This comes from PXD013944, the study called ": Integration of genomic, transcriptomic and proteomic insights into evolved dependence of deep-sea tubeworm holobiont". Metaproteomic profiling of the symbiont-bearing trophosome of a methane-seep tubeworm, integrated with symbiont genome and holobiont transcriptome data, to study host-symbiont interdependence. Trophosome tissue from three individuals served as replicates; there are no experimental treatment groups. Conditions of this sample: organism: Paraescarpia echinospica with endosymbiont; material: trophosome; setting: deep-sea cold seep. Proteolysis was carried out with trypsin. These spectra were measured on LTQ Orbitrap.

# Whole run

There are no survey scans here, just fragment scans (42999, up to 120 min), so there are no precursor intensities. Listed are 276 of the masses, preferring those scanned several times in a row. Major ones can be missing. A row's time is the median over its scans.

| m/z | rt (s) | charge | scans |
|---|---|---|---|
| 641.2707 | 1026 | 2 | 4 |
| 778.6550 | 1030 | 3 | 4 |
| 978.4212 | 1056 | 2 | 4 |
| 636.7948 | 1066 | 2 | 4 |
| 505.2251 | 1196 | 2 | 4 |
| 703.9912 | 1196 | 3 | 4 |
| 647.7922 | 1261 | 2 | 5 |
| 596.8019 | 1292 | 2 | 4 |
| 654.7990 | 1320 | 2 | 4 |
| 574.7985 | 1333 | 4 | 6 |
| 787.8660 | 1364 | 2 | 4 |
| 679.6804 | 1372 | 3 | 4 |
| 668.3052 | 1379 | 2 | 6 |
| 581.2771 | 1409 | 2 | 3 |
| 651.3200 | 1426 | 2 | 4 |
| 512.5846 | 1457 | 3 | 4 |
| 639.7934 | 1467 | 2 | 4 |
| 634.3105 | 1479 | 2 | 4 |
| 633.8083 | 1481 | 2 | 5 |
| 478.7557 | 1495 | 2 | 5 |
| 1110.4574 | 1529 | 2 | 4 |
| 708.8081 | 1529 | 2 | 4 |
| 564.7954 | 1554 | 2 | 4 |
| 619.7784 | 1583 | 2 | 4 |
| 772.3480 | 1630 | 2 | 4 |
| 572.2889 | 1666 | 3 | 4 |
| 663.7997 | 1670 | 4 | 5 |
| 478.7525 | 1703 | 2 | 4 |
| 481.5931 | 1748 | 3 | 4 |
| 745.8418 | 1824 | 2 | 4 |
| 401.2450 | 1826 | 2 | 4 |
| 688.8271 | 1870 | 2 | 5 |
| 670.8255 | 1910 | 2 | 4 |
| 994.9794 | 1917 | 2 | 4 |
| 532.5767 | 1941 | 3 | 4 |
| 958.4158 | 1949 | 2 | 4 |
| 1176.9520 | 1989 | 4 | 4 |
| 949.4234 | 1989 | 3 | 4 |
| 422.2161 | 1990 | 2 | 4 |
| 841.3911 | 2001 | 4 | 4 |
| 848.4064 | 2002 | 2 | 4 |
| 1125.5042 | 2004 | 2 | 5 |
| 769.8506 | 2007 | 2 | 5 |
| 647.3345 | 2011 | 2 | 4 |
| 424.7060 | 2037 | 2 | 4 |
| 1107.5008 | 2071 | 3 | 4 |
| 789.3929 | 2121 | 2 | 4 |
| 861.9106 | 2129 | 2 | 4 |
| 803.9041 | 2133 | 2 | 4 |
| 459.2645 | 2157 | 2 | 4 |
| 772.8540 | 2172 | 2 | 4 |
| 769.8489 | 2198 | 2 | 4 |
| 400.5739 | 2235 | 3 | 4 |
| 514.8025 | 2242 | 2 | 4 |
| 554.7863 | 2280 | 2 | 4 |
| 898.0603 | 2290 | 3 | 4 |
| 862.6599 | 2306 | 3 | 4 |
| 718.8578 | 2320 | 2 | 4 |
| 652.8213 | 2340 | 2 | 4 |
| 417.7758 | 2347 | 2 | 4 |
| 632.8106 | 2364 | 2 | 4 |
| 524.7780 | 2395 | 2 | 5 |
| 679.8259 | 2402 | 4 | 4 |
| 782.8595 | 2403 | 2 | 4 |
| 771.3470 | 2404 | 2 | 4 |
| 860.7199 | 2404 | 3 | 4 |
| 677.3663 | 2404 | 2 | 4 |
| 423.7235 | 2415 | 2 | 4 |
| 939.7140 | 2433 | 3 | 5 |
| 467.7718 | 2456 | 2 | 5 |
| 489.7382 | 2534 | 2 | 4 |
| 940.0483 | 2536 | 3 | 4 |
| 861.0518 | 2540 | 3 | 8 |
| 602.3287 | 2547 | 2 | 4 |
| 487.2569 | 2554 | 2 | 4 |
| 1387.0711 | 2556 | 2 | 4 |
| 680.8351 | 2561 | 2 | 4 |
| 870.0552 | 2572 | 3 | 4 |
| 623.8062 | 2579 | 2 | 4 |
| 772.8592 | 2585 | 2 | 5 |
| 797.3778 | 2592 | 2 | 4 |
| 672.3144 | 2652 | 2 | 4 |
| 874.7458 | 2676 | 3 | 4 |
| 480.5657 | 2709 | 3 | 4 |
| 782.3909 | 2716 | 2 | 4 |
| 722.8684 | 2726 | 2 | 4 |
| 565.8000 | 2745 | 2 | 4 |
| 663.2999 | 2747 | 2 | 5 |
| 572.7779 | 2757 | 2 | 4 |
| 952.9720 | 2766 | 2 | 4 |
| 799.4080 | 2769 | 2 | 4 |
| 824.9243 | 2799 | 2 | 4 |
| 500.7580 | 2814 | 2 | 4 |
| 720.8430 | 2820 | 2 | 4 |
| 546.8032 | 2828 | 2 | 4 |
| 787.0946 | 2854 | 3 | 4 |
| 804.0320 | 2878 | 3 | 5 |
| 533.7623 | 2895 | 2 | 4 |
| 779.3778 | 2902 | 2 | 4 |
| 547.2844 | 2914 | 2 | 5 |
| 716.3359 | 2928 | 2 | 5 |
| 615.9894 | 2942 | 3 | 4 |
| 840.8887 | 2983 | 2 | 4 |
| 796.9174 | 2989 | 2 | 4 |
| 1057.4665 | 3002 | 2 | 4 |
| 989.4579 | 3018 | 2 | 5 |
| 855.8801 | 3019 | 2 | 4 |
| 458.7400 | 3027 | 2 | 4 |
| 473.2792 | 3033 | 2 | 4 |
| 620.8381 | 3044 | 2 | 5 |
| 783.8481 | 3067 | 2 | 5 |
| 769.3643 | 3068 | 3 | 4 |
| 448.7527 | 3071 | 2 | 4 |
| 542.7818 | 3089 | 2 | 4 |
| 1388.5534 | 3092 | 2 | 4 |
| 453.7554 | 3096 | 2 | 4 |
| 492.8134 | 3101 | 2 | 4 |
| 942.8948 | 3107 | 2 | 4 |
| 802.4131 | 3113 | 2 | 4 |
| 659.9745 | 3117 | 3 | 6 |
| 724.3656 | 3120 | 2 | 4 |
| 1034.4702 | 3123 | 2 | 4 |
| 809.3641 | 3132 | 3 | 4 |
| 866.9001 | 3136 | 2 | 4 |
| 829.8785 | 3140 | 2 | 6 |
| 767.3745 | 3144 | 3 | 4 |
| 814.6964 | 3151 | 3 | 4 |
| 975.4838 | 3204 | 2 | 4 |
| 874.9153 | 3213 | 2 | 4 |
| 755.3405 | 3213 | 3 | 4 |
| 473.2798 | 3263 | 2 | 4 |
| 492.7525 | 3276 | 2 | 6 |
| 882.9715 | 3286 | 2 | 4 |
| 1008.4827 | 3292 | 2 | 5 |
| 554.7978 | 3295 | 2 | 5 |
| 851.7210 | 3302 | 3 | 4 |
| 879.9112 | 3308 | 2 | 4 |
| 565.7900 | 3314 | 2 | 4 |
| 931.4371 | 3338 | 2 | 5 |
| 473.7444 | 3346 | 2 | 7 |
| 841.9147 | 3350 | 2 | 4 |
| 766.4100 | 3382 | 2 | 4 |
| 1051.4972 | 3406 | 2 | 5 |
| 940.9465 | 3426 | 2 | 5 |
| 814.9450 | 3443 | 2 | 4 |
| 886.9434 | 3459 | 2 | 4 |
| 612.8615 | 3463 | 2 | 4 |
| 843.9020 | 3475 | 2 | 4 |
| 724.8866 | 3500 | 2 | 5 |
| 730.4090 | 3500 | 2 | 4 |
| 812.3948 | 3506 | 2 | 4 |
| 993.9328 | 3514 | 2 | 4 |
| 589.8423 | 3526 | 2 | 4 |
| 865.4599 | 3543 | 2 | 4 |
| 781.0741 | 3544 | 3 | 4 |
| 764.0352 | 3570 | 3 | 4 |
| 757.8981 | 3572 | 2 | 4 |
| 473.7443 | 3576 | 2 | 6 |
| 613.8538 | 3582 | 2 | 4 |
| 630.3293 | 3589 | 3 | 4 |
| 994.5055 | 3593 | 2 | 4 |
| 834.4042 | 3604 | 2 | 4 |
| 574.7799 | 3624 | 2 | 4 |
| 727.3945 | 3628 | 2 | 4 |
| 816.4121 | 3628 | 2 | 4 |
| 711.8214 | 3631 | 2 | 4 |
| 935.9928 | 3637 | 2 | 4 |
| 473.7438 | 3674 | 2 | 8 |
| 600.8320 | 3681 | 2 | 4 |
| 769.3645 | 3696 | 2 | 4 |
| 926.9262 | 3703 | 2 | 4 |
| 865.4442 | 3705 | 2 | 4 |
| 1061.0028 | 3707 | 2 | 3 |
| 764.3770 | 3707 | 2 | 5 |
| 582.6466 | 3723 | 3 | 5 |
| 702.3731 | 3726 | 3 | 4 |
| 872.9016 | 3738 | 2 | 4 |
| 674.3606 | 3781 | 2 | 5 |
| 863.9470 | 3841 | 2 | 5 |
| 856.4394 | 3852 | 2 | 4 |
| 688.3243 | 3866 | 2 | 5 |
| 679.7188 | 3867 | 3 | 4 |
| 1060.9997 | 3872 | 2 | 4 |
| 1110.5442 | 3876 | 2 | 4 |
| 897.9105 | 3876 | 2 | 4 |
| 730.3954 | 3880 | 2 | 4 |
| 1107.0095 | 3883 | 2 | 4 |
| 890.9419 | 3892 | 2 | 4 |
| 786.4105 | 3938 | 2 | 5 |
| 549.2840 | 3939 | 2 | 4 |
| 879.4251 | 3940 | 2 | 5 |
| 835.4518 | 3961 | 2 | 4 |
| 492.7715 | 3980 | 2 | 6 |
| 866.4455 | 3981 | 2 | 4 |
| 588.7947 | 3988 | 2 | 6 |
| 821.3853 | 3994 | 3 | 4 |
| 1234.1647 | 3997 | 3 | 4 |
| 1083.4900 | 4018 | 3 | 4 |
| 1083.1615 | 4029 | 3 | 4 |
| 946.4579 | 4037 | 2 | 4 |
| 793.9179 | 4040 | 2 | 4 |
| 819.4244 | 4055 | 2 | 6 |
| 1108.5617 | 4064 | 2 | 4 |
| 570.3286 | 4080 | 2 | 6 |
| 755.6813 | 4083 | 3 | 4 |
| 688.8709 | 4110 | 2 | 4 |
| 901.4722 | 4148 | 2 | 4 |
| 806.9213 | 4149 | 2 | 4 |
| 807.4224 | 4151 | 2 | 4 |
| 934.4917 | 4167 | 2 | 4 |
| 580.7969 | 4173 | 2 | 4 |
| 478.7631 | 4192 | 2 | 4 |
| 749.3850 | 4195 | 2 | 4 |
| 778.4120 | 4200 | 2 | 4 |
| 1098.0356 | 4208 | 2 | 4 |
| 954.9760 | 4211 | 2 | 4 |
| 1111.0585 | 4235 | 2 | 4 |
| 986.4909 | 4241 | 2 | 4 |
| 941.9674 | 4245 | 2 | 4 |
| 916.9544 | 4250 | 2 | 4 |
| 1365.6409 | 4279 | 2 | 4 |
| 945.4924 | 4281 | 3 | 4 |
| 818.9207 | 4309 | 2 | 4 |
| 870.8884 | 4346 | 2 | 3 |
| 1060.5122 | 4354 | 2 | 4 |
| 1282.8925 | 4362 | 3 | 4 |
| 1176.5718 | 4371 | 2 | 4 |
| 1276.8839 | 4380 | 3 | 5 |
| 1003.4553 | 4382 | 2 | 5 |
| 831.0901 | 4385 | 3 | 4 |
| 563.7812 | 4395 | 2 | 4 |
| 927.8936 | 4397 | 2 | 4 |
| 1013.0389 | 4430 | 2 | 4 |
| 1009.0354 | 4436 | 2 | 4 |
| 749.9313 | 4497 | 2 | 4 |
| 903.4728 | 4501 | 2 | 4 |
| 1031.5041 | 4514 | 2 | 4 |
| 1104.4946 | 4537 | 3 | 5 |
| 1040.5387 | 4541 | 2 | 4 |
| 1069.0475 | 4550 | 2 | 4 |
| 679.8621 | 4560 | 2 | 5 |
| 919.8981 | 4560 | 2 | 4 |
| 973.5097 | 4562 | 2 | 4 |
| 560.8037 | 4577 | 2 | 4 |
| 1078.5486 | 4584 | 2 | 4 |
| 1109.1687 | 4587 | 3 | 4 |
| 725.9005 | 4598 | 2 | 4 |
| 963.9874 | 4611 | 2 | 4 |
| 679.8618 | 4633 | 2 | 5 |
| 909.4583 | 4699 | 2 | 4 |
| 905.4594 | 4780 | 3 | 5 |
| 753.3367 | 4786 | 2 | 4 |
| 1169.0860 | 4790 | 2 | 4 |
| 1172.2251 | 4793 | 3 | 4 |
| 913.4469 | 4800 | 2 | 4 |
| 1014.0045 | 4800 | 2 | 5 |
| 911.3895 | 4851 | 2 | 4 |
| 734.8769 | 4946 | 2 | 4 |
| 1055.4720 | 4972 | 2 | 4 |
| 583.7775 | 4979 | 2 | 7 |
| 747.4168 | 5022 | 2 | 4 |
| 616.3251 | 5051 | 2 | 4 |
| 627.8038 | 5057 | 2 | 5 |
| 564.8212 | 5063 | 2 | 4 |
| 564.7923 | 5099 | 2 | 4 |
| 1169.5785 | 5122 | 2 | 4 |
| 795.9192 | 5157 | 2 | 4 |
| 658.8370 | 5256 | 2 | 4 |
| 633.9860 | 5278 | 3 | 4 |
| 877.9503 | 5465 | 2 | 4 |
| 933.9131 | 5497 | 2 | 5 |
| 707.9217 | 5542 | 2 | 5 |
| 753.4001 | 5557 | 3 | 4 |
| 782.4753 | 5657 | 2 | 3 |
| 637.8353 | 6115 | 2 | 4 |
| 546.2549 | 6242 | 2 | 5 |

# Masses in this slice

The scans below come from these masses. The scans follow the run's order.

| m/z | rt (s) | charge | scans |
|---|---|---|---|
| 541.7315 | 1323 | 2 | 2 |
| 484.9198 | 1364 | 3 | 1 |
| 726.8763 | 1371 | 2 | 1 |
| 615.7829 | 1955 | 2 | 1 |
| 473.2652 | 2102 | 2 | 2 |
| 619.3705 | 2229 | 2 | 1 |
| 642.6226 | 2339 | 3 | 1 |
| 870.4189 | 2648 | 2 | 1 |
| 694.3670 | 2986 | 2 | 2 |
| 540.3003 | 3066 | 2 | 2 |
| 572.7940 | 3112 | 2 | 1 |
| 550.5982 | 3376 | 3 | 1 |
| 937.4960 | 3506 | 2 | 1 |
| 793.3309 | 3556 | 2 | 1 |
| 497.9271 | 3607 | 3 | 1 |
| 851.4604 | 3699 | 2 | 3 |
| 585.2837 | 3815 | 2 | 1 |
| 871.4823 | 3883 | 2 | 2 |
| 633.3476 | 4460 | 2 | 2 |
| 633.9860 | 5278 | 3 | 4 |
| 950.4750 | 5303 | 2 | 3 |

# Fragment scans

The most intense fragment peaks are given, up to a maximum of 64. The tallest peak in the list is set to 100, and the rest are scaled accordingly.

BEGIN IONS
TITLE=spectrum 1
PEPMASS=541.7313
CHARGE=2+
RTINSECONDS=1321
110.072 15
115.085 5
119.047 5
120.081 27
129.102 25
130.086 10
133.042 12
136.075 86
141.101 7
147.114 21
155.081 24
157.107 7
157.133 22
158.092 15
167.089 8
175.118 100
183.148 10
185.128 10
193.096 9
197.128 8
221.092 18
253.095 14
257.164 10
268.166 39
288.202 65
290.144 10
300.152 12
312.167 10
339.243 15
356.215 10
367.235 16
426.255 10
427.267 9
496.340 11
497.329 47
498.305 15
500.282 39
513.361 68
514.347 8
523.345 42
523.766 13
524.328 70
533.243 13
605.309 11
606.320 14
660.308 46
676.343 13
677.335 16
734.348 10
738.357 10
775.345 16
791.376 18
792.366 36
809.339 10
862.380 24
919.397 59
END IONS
Interpretation: YGSDC[Carbamidomethyl]PDLR
ID confidence: near certain, 99%
Marked peaks:
133.042	immonium C(cam)
136.075	immonium Y
157.107	y1-H2O
158.092	y1-NH3
175.118	y1
193.096	a2
221.092	b2
288.202	y2
500.282	y4
660.308	y5
775.345	y6
862.380	y7
919.397	y8

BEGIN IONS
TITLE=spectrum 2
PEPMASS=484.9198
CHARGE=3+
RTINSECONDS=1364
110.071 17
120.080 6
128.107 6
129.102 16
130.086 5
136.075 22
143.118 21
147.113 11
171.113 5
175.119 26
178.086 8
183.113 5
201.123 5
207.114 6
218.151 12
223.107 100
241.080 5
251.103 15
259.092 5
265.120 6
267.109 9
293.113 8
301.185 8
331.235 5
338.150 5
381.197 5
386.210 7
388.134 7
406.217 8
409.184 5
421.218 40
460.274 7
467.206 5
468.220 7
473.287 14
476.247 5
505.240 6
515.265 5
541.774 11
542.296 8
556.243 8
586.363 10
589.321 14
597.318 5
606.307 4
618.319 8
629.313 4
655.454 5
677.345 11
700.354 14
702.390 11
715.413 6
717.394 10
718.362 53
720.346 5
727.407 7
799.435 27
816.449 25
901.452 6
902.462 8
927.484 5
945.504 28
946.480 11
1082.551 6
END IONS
Interpretation: VAAEHETEINALR
ID confidence: near certain, 99%
Marked peaks:
110.071	immonium H
143.118	a2
171.113	b2
175.119	y1
409.184	AAEH internal
473.287	y4
541.774	y9^2
586.363	y5
606.307	y10^2
677.345	y12^2
715.413	y6
799.435	y7-NH3
816.449	y7
927.484	y8-H2O
945.504	y8
1082.551	y9

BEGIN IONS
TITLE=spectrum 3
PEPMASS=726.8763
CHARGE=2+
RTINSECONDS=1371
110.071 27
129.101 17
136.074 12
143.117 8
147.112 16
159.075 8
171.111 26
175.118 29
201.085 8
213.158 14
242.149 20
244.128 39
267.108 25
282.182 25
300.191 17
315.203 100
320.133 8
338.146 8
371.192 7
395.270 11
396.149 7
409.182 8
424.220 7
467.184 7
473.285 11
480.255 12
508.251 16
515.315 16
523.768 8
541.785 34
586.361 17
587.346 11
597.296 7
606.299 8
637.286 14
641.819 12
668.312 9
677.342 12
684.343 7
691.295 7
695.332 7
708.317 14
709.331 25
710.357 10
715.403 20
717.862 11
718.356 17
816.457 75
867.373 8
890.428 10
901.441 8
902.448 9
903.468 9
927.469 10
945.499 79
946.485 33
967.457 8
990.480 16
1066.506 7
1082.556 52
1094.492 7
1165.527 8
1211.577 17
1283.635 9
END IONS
Same neutral mass as scan 2, at another charge and at about the same time. The peaks in common include scan 2's y5, y6, y7, y8, y9, y9^2, y10^2 and y12^2.
Interpretation: VAAEHETEINALR
ID confidence: near certain, 99%
Marked peaks:
110.071	immonium H
143.117	a2
171.111	b2
175.118	y1
201.085	AE internal
242.149	b3
267.108	EH internal
320.133	AEH-H2O internal
338.146	AEH internal
371.192	b4
396.149	EHE internal
409.182	AAEH internal
467.184	AEHE internal
473.285	y4
480.255	a5
508.251	b5
541.785	y9^2
586.361	y5
597.296	y10-H2O^2
606.299	y10^2
637.286	b6
641.819	y11^2
677.342	y12^2
715.403	y6
717.862	parent-H2O^2
718.356	parent-NH3^2
816.457	y7
867.373	b8
927.469	y8-H2O
945.499	y8
1066.506	a10
1082.556	y9
1094.492	b10
1165.527	b11
1211.577	y10

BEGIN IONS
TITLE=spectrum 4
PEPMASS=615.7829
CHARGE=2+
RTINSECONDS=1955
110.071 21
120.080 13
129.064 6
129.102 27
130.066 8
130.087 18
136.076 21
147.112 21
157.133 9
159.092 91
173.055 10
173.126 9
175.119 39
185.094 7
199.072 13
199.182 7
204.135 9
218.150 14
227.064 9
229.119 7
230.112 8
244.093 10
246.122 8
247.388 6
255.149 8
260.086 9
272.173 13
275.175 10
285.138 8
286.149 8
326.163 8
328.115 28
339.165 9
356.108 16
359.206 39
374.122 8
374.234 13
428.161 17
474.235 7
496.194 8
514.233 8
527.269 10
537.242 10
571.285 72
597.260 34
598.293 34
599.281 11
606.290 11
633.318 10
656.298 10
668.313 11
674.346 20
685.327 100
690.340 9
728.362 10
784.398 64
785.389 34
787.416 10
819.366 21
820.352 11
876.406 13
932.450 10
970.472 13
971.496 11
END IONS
Interpretation: DGSWVNPDSPR isolated at M+1
ID confidence: near certain, 99%
Marked peaks:
159.092	immonium W
173.055	b2
175.119	y1
185.094	SP internal
255.149	y2-NH3
260.086	b3
272.173	y2
286.149	y5^2
359.206	y3
428.161	b4-H2O
474.235	y4
571.285	y5
685.327	y6
784.398	y7
970.472	y8

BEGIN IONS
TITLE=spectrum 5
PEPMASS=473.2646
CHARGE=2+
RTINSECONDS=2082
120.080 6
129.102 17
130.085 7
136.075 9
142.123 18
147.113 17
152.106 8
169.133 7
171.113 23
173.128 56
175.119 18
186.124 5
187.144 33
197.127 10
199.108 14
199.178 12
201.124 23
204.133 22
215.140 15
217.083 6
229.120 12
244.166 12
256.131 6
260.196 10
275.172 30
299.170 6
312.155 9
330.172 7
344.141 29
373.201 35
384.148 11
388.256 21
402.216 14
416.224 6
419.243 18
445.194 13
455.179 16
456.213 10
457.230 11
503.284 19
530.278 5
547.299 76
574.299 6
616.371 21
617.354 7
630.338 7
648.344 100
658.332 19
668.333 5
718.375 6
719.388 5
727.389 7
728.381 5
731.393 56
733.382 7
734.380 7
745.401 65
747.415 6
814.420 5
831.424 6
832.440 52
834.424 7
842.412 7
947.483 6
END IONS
Interpretation: LTDLDLAGK
ID confidence: near certain, 99%
Marked peaks:
129.102	y1-H2O
130.085	y1-NH3
147.113	y1
186.124	y2-H2O
187.144	a2
197.127	b2-H2O
204.133	y2
215.140	b2
275.172	y3
312.155	b3-H2O
330.172	b3
388.256	y4
445.194	TDLD internal
457.230	DLDL internal
503.284	y5
616.371	y6
731.393	y7
814.420	y8-H2O
832.440	y8

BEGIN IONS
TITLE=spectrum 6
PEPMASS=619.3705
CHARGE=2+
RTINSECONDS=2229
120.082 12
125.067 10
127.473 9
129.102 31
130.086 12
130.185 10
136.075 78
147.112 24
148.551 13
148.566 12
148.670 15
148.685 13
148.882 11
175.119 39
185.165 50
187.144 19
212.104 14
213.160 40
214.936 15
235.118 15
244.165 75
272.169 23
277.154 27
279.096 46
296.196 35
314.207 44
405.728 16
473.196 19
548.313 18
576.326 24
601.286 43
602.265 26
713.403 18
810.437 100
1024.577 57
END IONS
Interpretation: VITLPHLGASTK isolated at M+1
ID confidence: near certain, 99%
Marked peaks:
129.102	y1-H2O
130.086	y1-NH3
147.112	y1
185.165	a2
213.160	b2
235.118	PH internal
296.196	b3-H2O
314.207	b3
405.728	y8^2
576.326	y6
713.403	y7
810.437	y8
1024.577	y10

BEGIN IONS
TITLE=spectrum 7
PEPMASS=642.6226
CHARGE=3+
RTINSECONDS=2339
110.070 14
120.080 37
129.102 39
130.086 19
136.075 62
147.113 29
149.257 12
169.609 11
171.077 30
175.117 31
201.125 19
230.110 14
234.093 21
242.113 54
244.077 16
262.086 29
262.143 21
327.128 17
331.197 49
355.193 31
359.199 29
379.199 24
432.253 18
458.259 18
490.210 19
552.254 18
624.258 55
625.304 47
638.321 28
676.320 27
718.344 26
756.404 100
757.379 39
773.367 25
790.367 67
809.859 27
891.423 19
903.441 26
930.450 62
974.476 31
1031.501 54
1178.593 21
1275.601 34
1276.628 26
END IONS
Interpretation: C[Carbamidomethyl]TVEC[Carbamidomethyl]PFGAINEDEKR isolated at M+1
ID confidence: near certain, 99%
Marked peaks:
120.080	immonium F
175.117	y1
234.093	a2
244.077	b2-H2O
262.086	b2
432.253	y3
638.321	y11^2
676.320	y5
718.344	y12^2
790.367	y6
903.441	y7
974.476	y8
1031.501	y9
1178.593	y10
1275.601	y11

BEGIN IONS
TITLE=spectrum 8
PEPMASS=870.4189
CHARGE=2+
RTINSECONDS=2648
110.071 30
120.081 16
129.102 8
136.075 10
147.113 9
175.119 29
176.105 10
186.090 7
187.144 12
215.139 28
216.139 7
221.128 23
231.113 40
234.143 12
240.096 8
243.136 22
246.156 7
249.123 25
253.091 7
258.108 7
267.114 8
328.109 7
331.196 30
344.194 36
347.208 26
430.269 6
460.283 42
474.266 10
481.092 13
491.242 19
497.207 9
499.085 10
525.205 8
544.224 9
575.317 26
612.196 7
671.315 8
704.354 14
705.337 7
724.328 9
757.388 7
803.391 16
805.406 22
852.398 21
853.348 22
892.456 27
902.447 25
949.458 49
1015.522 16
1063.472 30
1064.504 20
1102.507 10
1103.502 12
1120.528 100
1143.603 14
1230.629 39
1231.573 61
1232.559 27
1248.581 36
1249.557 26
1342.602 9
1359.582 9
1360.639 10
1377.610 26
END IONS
Interpretation: FTLEQGNGSTEDITAR isolated at M+1
ID confidence: near certain, 99%
Marked peaks:
120.081	immonium F
175.119	y1
187.144	TL-CO internal
215.139	TL internal
221.128	a2
231.113	b2-H2O
240.096	EQ-H2O internal
243.136	LE internal
246.156	y2
249.123	b2
258.108	EQ internal
344.194	b3-H2O
347.208	y3
460.283	y4
491.242	b4
575.317	y5
704.354	y6
805.406	y7
949.458	y9
1102.507	y11-H2O
1103.502	y11-NH3
1120.528	y11
1231.573	y12-NH3
1248.581	y12
1377.610	y13

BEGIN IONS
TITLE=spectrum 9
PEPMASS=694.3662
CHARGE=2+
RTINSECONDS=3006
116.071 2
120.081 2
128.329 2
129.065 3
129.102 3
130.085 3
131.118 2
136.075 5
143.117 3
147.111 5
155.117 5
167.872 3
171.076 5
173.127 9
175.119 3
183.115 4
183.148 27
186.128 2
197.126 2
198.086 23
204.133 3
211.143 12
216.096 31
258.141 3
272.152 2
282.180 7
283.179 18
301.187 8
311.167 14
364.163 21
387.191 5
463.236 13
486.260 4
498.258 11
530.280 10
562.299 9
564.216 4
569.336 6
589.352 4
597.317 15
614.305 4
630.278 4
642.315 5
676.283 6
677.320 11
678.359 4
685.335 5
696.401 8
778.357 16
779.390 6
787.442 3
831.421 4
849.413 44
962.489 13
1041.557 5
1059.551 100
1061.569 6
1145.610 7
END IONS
Interpretation: GASIPIATDVVC[Carbamidomethyl]GK
ID confidence: near certain, 99%
Marked peaks:
129.065	b2
129.102	y1-H2O
130.085	y1-NH3
147.111	y1
183.148	IP-CO internal
198.086	b3-H2O
204.133	y2
211.143	IP internal
216.096	b3
282.180	PIA internal
311.167	b4-H2O
364.163	y3
463.236	y4
530.280	y10^2
562.299	y5
597.317	PIATDV internal
677.320	y6
778.357	y7
849.413	y8
962.489	y9
1041.557	y10-H2O
1059.551	y10

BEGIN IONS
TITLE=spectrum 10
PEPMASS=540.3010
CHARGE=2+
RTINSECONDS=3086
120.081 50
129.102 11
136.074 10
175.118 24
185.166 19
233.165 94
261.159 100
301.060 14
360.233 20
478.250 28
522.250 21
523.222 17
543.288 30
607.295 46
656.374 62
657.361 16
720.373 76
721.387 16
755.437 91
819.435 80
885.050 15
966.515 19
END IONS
Interpretation: IFVIEVM[Oxidation]GR
ID confidence: near certain, 99%
Marked peaks:
120.081	immonium F
175.118	y1
233.165	a2
261.159	b2
360.233	b3
478.250	y4
543.288	y5-CH4SO
607.295	y5
656.374	y6-CH4SO
720.373	y6
819.435	y7
966.515	y8

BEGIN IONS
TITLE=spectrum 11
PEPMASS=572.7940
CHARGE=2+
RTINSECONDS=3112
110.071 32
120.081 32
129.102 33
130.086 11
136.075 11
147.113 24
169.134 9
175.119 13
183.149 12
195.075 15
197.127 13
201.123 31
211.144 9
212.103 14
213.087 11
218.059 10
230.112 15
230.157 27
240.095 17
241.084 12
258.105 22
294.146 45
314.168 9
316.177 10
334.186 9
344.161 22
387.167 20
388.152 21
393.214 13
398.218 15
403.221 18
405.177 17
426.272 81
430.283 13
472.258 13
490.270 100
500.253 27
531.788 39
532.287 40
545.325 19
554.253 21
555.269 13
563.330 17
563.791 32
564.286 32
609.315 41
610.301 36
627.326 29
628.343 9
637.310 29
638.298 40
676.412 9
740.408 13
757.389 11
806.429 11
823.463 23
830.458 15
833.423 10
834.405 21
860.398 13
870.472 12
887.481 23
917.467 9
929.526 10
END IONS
Interpretation: QEFLHPVM[Oxidation]K
ID confidence: near certain, 99%
Marked peaks:
110.071	immonium H
120.081	immonium F
129.102	y1-H2O
130.086	y1-NH3
147.113	y1
169.134	PV-CO internal
197.127	PV internal
230.112	a2
240.095	b2-H2O
241.084	b2-NH3
258.105	b2
294.146	y2
314.168	y5^2
334.186	HPV internal
344.161	PVM[Oxidation] internal
387.167	b3-H2O
388.152	b3-NH3
393.214	y3
398.218	FLH internal
405.177	b3
426.272	y4-CH4SO
472.258	y4-H2O
490.270	y4
500.253	b4-H2O
563.330	y5-CH4SO
563.791	parent-H2O^2
564.286	parent-NH3^2
610.301	y5-NH3
627.326	y5
637.310	b5-H2O
638.298	b5-NH3
676.412	y6-CH4SO
740.408	y6
833.423	b7-H2O
834.405	b7-NH3
887.481	y7

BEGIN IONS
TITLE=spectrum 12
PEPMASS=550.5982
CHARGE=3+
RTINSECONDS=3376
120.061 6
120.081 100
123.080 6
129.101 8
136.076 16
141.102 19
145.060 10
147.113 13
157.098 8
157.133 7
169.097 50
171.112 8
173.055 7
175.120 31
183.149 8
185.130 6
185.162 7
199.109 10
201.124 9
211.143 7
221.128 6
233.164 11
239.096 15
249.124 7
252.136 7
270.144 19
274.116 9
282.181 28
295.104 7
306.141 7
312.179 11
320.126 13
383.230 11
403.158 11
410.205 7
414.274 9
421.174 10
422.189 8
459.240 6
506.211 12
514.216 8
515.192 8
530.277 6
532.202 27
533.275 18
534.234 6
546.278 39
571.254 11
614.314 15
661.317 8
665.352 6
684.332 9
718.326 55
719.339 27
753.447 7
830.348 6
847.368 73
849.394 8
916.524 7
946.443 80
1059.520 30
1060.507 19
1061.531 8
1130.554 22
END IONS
Interpretation: DGFTPAIVEGDSFHR isolated at M+2
ID confidence: near certain, 99%
Marked peaks:
120.081	immonium F
141.102	PA-CO internal
145.060	a2
157.133	AI-CO internal
169.097	PA internal
171.112	TP-CO internal
173.055	b2
175.120	y1
185.130	AI internal
199.109	TP internal
221.128	FT-CO internal
249.124	FT internal
252.136	TPA-H2O internal
270.144	TPA internal
282.181	PAI internal
312.179	y2
320.126	b3
383.230	TPAI internal
403.158	b4-H2O
421.174	b4
459.240	y3
546.278	y4
571.254	b6-H2O
614.314	y11^2
661.317	y5
684.332	b7-H2O
718.326	y6
830.348	y7-NH3
847.368	y7
946.443	y8
1059.520	y9
1130.554	y10

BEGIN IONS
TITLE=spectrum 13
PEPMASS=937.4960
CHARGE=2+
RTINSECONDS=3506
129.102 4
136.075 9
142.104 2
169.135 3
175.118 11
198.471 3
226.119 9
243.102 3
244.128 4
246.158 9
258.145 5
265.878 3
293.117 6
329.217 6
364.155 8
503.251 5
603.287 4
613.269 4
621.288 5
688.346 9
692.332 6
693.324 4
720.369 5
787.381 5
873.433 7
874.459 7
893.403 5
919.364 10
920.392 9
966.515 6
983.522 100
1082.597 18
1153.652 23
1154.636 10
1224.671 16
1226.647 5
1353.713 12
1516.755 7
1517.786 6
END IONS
Interpretation: VSGLYEAAVPVVGQGAEAR isolated at M+1
ID confidence: near certain, 99%
Marked peaks:
136.075	immonium Y
175.118	y1
226.119	b3-H2O
244.128	b3
246.158	y2
258.145	SGL internal
503.251	y5
688.346	y7
720.369	b7
966.515	y10-NH3
983.522	y10
1082.597	y11
1153.652	y12
1224.671	y13
1353.713	y14
1516.755	y15

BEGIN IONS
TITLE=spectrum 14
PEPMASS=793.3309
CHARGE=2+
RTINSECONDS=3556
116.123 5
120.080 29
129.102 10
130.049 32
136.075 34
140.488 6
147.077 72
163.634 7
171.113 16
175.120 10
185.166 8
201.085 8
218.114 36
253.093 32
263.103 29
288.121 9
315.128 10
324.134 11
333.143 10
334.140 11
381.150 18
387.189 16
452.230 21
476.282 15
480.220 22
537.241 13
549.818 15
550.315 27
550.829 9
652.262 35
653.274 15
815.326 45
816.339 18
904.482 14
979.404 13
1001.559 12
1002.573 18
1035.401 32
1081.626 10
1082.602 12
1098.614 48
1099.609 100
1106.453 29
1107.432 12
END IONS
Interpretation: DHAGVGDYYGAFDAQ
ID confidence: near certain, 99%
Marked peaks:
120.080	immonium F
130.049	y1-NH3
136.075	immonium Y
147.077	y1
201.085	y2-NH3
218.114	y2
253.093	b2
263.103	FD internal
315.128	y3-H2O
324.134	b3
333.143	y3
334.140	AFD internal
381.150	b4
480.220	b5
537.241	b6
652.262	b7
815.326	b8
1035.401	b10
1106.453	b11

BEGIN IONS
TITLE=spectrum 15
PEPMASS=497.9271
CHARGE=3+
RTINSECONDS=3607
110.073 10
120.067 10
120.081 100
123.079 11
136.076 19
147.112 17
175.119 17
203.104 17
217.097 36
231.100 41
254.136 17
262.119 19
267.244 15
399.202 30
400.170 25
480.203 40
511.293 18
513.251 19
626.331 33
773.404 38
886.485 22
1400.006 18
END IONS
Interpretation: FNTEIIFDHINK isolated at M+1
ID confidence: near certain, 99%
Marked peaks:
110.073	immonium H
120.081	immonium F
147.112	y1
203.104	TE-CO internal
231.100	TE internal
262.119	b2
511.293	y4
513.251	IFDH internal
626.331	y5
773.404	y6
886.485	y7

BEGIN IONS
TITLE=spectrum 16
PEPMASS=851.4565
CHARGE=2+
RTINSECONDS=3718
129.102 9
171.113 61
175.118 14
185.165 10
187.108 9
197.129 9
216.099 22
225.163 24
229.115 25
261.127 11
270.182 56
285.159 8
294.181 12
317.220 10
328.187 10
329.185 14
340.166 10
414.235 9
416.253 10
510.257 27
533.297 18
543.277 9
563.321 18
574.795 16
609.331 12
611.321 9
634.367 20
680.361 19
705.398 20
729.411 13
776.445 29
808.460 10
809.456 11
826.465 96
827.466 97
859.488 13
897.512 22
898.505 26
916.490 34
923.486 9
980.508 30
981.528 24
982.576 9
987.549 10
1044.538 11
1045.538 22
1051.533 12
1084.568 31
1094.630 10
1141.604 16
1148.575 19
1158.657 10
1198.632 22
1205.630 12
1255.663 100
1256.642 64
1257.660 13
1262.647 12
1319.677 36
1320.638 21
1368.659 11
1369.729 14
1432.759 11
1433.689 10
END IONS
Interpretation: VAVIGGGPAGM[Oxidation]AAAFQLR
ID confidence: near certain, 99%
Marked peaks:
171.113	b2
175.118	y1
270.182	b3
563.321	y4
574.795	y11^2
634.367	y5
705.398	y6
776.445	y7
923.486	y8
980.508	y9
1051.533	y10
1148.575	y11
1198.632	y13-CH4SO
1205.630	y12
1255.663	y14-CH4SO
1262.647	y13
1319.677	y14
1432.759	y15

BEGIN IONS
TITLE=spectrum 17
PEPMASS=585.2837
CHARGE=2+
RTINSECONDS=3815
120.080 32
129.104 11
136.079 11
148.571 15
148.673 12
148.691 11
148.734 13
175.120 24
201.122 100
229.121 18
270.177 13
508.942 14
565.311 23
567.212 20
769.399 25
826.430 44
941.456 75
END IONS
Interpretation: DIDGGFLNYR
ID confidence: very likely, 90%
Marked peaks:
120.080	immonium F
136.079	immonium Y
175.120	y1
201.122	a2
229.121	b2
565.311	y4
769.399	y6
826.430	y7
941.456	y8

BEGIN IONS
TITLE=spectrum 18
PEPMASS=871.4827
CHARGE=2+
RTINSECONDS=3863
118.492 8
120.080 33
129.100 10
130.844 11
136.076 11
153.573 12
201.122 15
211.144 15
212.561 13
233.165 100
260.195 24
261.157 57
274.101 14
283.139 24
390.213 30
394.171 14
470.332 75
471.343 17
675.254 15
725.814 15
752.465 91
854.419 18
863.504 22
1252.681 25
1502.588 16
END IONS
Interpretation: FIEVGDTVQPGQPLLK isolated at M+1
ID confidence: very likely, 90%
Marked peaks:
120.080	immonium F
129.100	y1-H2O
201.122	TV internal
211.144	PL internal
233.165	a2
260.195	y2
261.157	b2
274.101	GDT internal
283.139	QPG internal
470.332	y4
752.465	y7
863.504	y8-NH3
1252.681	y12

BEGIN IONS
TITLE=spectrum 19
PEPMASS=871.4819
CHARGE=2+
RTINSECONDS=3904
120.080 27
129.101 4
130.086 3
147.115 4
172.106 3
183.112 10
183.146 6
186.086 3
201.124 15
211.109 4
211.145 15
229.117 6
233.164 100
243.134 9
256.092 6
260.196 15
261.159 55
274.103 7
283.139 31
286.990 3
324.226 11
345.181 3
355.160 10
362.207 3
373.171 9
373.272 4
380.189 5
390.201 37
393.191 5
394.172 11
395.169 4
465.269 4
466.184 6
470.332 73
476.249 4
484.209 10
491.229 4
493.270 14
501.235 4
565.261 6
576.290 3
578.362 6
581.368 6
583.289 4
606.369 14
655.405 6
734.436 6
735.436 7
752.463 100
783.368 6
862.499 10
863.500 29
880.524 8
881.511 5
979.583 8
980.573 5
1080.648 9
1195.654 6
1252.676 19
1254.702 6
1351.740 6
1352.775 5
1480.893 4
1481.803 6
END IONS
Interpretation: FIEVGDTVQPGQPLLK isolated at M+1
ID confidence: near certain, 99%
Marked peaks:
120.080	immonium F
129.101	y1-H2O
130.086	y1-NH3
147.115	y1
183.112	TV-H2O internal
186.086	GQ internal
201.124	TV internal
211.145	PL internal
229.117	EV internal
233.164	a2
243.134	IE internal
256.092	GDT-H2O internal
260.196	y2
261.159	b2
274.103	GDT internal
283.139	QPG internal
324.226	PLL internal
362.207	a3
373.171	VGDT internal
380.189	PGQP internal
390.201	b3
470.332	y4
581.368	y5-NH3
655.405	y6
735.436	y7-NH3
752.463	y7
863.500	y8-NH3
880.524	y8
979.583	y9
1080.648	y10
1195.654	y11
1252.676	y12
1351.740	y13

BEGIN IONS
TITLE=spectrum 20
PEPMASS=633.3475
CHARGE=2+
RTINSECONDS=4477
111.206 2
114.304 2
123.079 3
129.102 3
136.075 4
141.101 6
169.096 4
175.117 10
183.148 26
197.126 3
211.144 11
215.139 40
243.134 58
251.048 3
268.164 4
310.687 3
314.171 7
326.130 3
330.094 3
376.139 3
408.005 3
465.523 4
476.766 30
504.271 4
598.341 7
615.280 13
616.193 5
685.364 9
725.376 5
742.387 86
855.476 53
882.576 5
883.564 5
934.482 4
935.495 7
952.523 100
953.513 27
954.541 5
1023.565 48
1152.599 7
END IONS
Interpretation: LEAPLGSYFLR
ID confidence: near certain, 99%
Marked peaks:
136.075	immonium Y
141.101	AP-CO internal
169.096	AP internal
175.117	y1
183.148	PL-CO internal
211.144	PL internal
215.139	a2
243.134	b2
268.164	PLG internal
314.171	b3
476.766	y8^2
598.341	y4
685.364	y5
742.387	y6
855.476	y7
935.495	y8-NH3
952.523	y8
1023.565	y9
1152.599	y10

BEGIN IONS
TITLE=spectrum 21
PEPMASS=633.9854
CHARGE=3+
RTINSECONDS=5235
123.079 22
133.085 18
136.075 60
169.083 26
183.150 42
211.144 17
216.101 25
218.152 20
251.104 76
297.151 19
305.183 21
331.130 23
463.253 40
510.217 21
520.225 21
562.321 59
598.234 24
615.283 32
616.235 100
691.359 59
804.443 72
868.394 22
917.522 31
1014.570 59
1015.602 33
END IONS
Interpretation: DYNTDLYPILEVGTSAK isolated at M+1
ID confidence: near certain, 99%
Marked peaks:
136.075	immonium Y
183.150	PI-CO internal
211.144	PI internal
218.152	y2
251.104	a2
305.183	y3
463.253	y5
562.321	y6
691.359	y7
804.443	y8
917.522	y9
1014.570	y10

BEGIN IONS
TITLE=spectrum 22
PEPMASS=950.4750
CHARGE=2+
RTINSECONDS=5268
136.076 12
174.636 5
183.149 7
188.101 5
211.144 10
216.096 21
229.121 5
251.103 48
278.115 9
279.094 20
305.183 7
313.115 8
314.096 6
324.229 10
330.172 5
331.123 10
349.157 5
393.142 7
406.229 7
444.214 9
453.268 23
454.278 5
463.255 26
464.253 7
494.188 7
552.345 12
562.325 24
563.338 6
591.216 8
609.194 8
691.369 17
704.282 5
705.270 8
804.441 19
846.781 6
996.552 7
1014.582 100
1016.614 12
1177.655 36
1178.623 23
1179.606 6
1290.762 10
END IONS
Interpretation: DYNTDLYPILEVGTSAK isolated at M+1
ID confidence: near certain, 99%
Marked peaks:
136.076	immonium Y
183.149	PI-CO internal
188.101	NT-CO internal
211.144	PI internal
216.096	NT internal
251.103	a2
278.115	YN internal
279.094	b2
305.183	y3
313.115	NTD-H2O internal
324.229	PIL internal
331.123	NTD internal
393.142	b3
406.229	y4
453.268	PILE internal
463.255	y5
494.188	b4
562.325	y6
591.216	b5-H2O
691.369	y7
704.282	b6-H2O
705.270	b6-NH3
804.441	y8
1014.582	y10
1177.655	y11

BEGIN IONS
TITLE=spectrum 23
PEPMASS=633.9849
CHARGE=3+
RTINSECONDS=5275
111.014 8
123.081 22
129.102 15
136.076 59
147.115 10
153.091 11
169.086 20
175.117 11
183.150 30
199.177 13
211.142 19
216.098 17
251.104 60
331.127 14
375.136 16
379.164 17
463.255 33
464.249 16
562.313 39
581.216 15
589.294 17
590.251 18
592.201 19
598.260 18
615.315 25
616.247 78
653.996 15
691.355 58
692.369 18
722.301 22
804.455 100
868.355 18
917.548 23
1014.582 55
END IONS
Interpretation: DYNTDLYPILEVGTSAK isolated at M+1
ID confidence: near certain, 99%
Marked peaks:
129.102	y1-H2O
136.076	immonium Y
147.115	y1
216.098	NT internal
251.104	a2
331.127	NTD internal
375.136	b3-H2O
379.164	YNT internal
463.255	y5
562.313	y6
592.201	b5-NH3
691.355	y7
722.301	b6
804.455	y8
868.355	b7-NH3
917.548	y9
1014.582	y10

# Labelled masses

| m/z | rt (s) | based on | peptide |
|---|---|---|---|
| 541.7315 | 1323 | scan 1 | YGSDC[Carbamidomethyl]PDLR |
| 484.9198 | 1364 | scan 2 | VAAEHETEINALR |
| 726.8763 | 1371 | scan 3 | VAAEHETEINALR |
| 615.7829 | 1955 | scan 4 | DGSWVNPDSPR isolated at M+1 |
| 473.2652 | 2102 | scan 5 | LTDLDLAGK |
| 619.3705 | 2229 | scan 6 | VITLPHLGASTK isolated at M+1 |
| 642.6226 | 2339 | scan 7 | C[Carbamidomethyl]TVEC[Carbamidomethyl]PFGAINEDEKR isolated at M+1 |
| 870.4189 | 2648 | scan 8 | FTLEQGNGSTEDITAR isolated at M+1 |
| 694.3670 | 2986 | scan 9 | GASIPIATDVVC[Carbamidomethyl]GK |
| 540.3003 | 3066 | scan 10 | IFVIEVM[Oxidation]GR |
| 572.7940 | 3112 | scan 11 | QEFLHPVM[Oxidation]K |
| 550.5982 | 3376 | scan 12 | DGFTPAIVEGDSFHR isolated at M+2 |
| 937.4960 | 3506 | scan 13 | VSGLYEAAVPVVGQGAEAR isolated at M+1 |
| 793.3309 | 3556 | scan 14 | DHAGVGDYYGAFDAQ |
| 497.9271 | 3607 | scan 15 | FNTEIIFDHINK isolated at M+1 |
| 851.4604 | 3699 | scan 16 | VAVIGGGPAGM[Oxidation]AAAFQLR |
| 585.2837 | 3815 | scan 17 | DIDGGFLNYR |
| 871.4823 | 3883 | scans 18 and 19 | FIEVGDTVQPGQPLLK isolated at M+1 |
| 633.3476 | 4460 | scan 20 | LEAPLGSYFLR |
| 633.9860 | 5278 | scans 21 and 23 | DYNTDLYPILEVGTSAK isolated at M+1 |
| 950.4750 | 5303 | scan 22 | DYNTDLYPILEVGTSAK isolated at M+1 |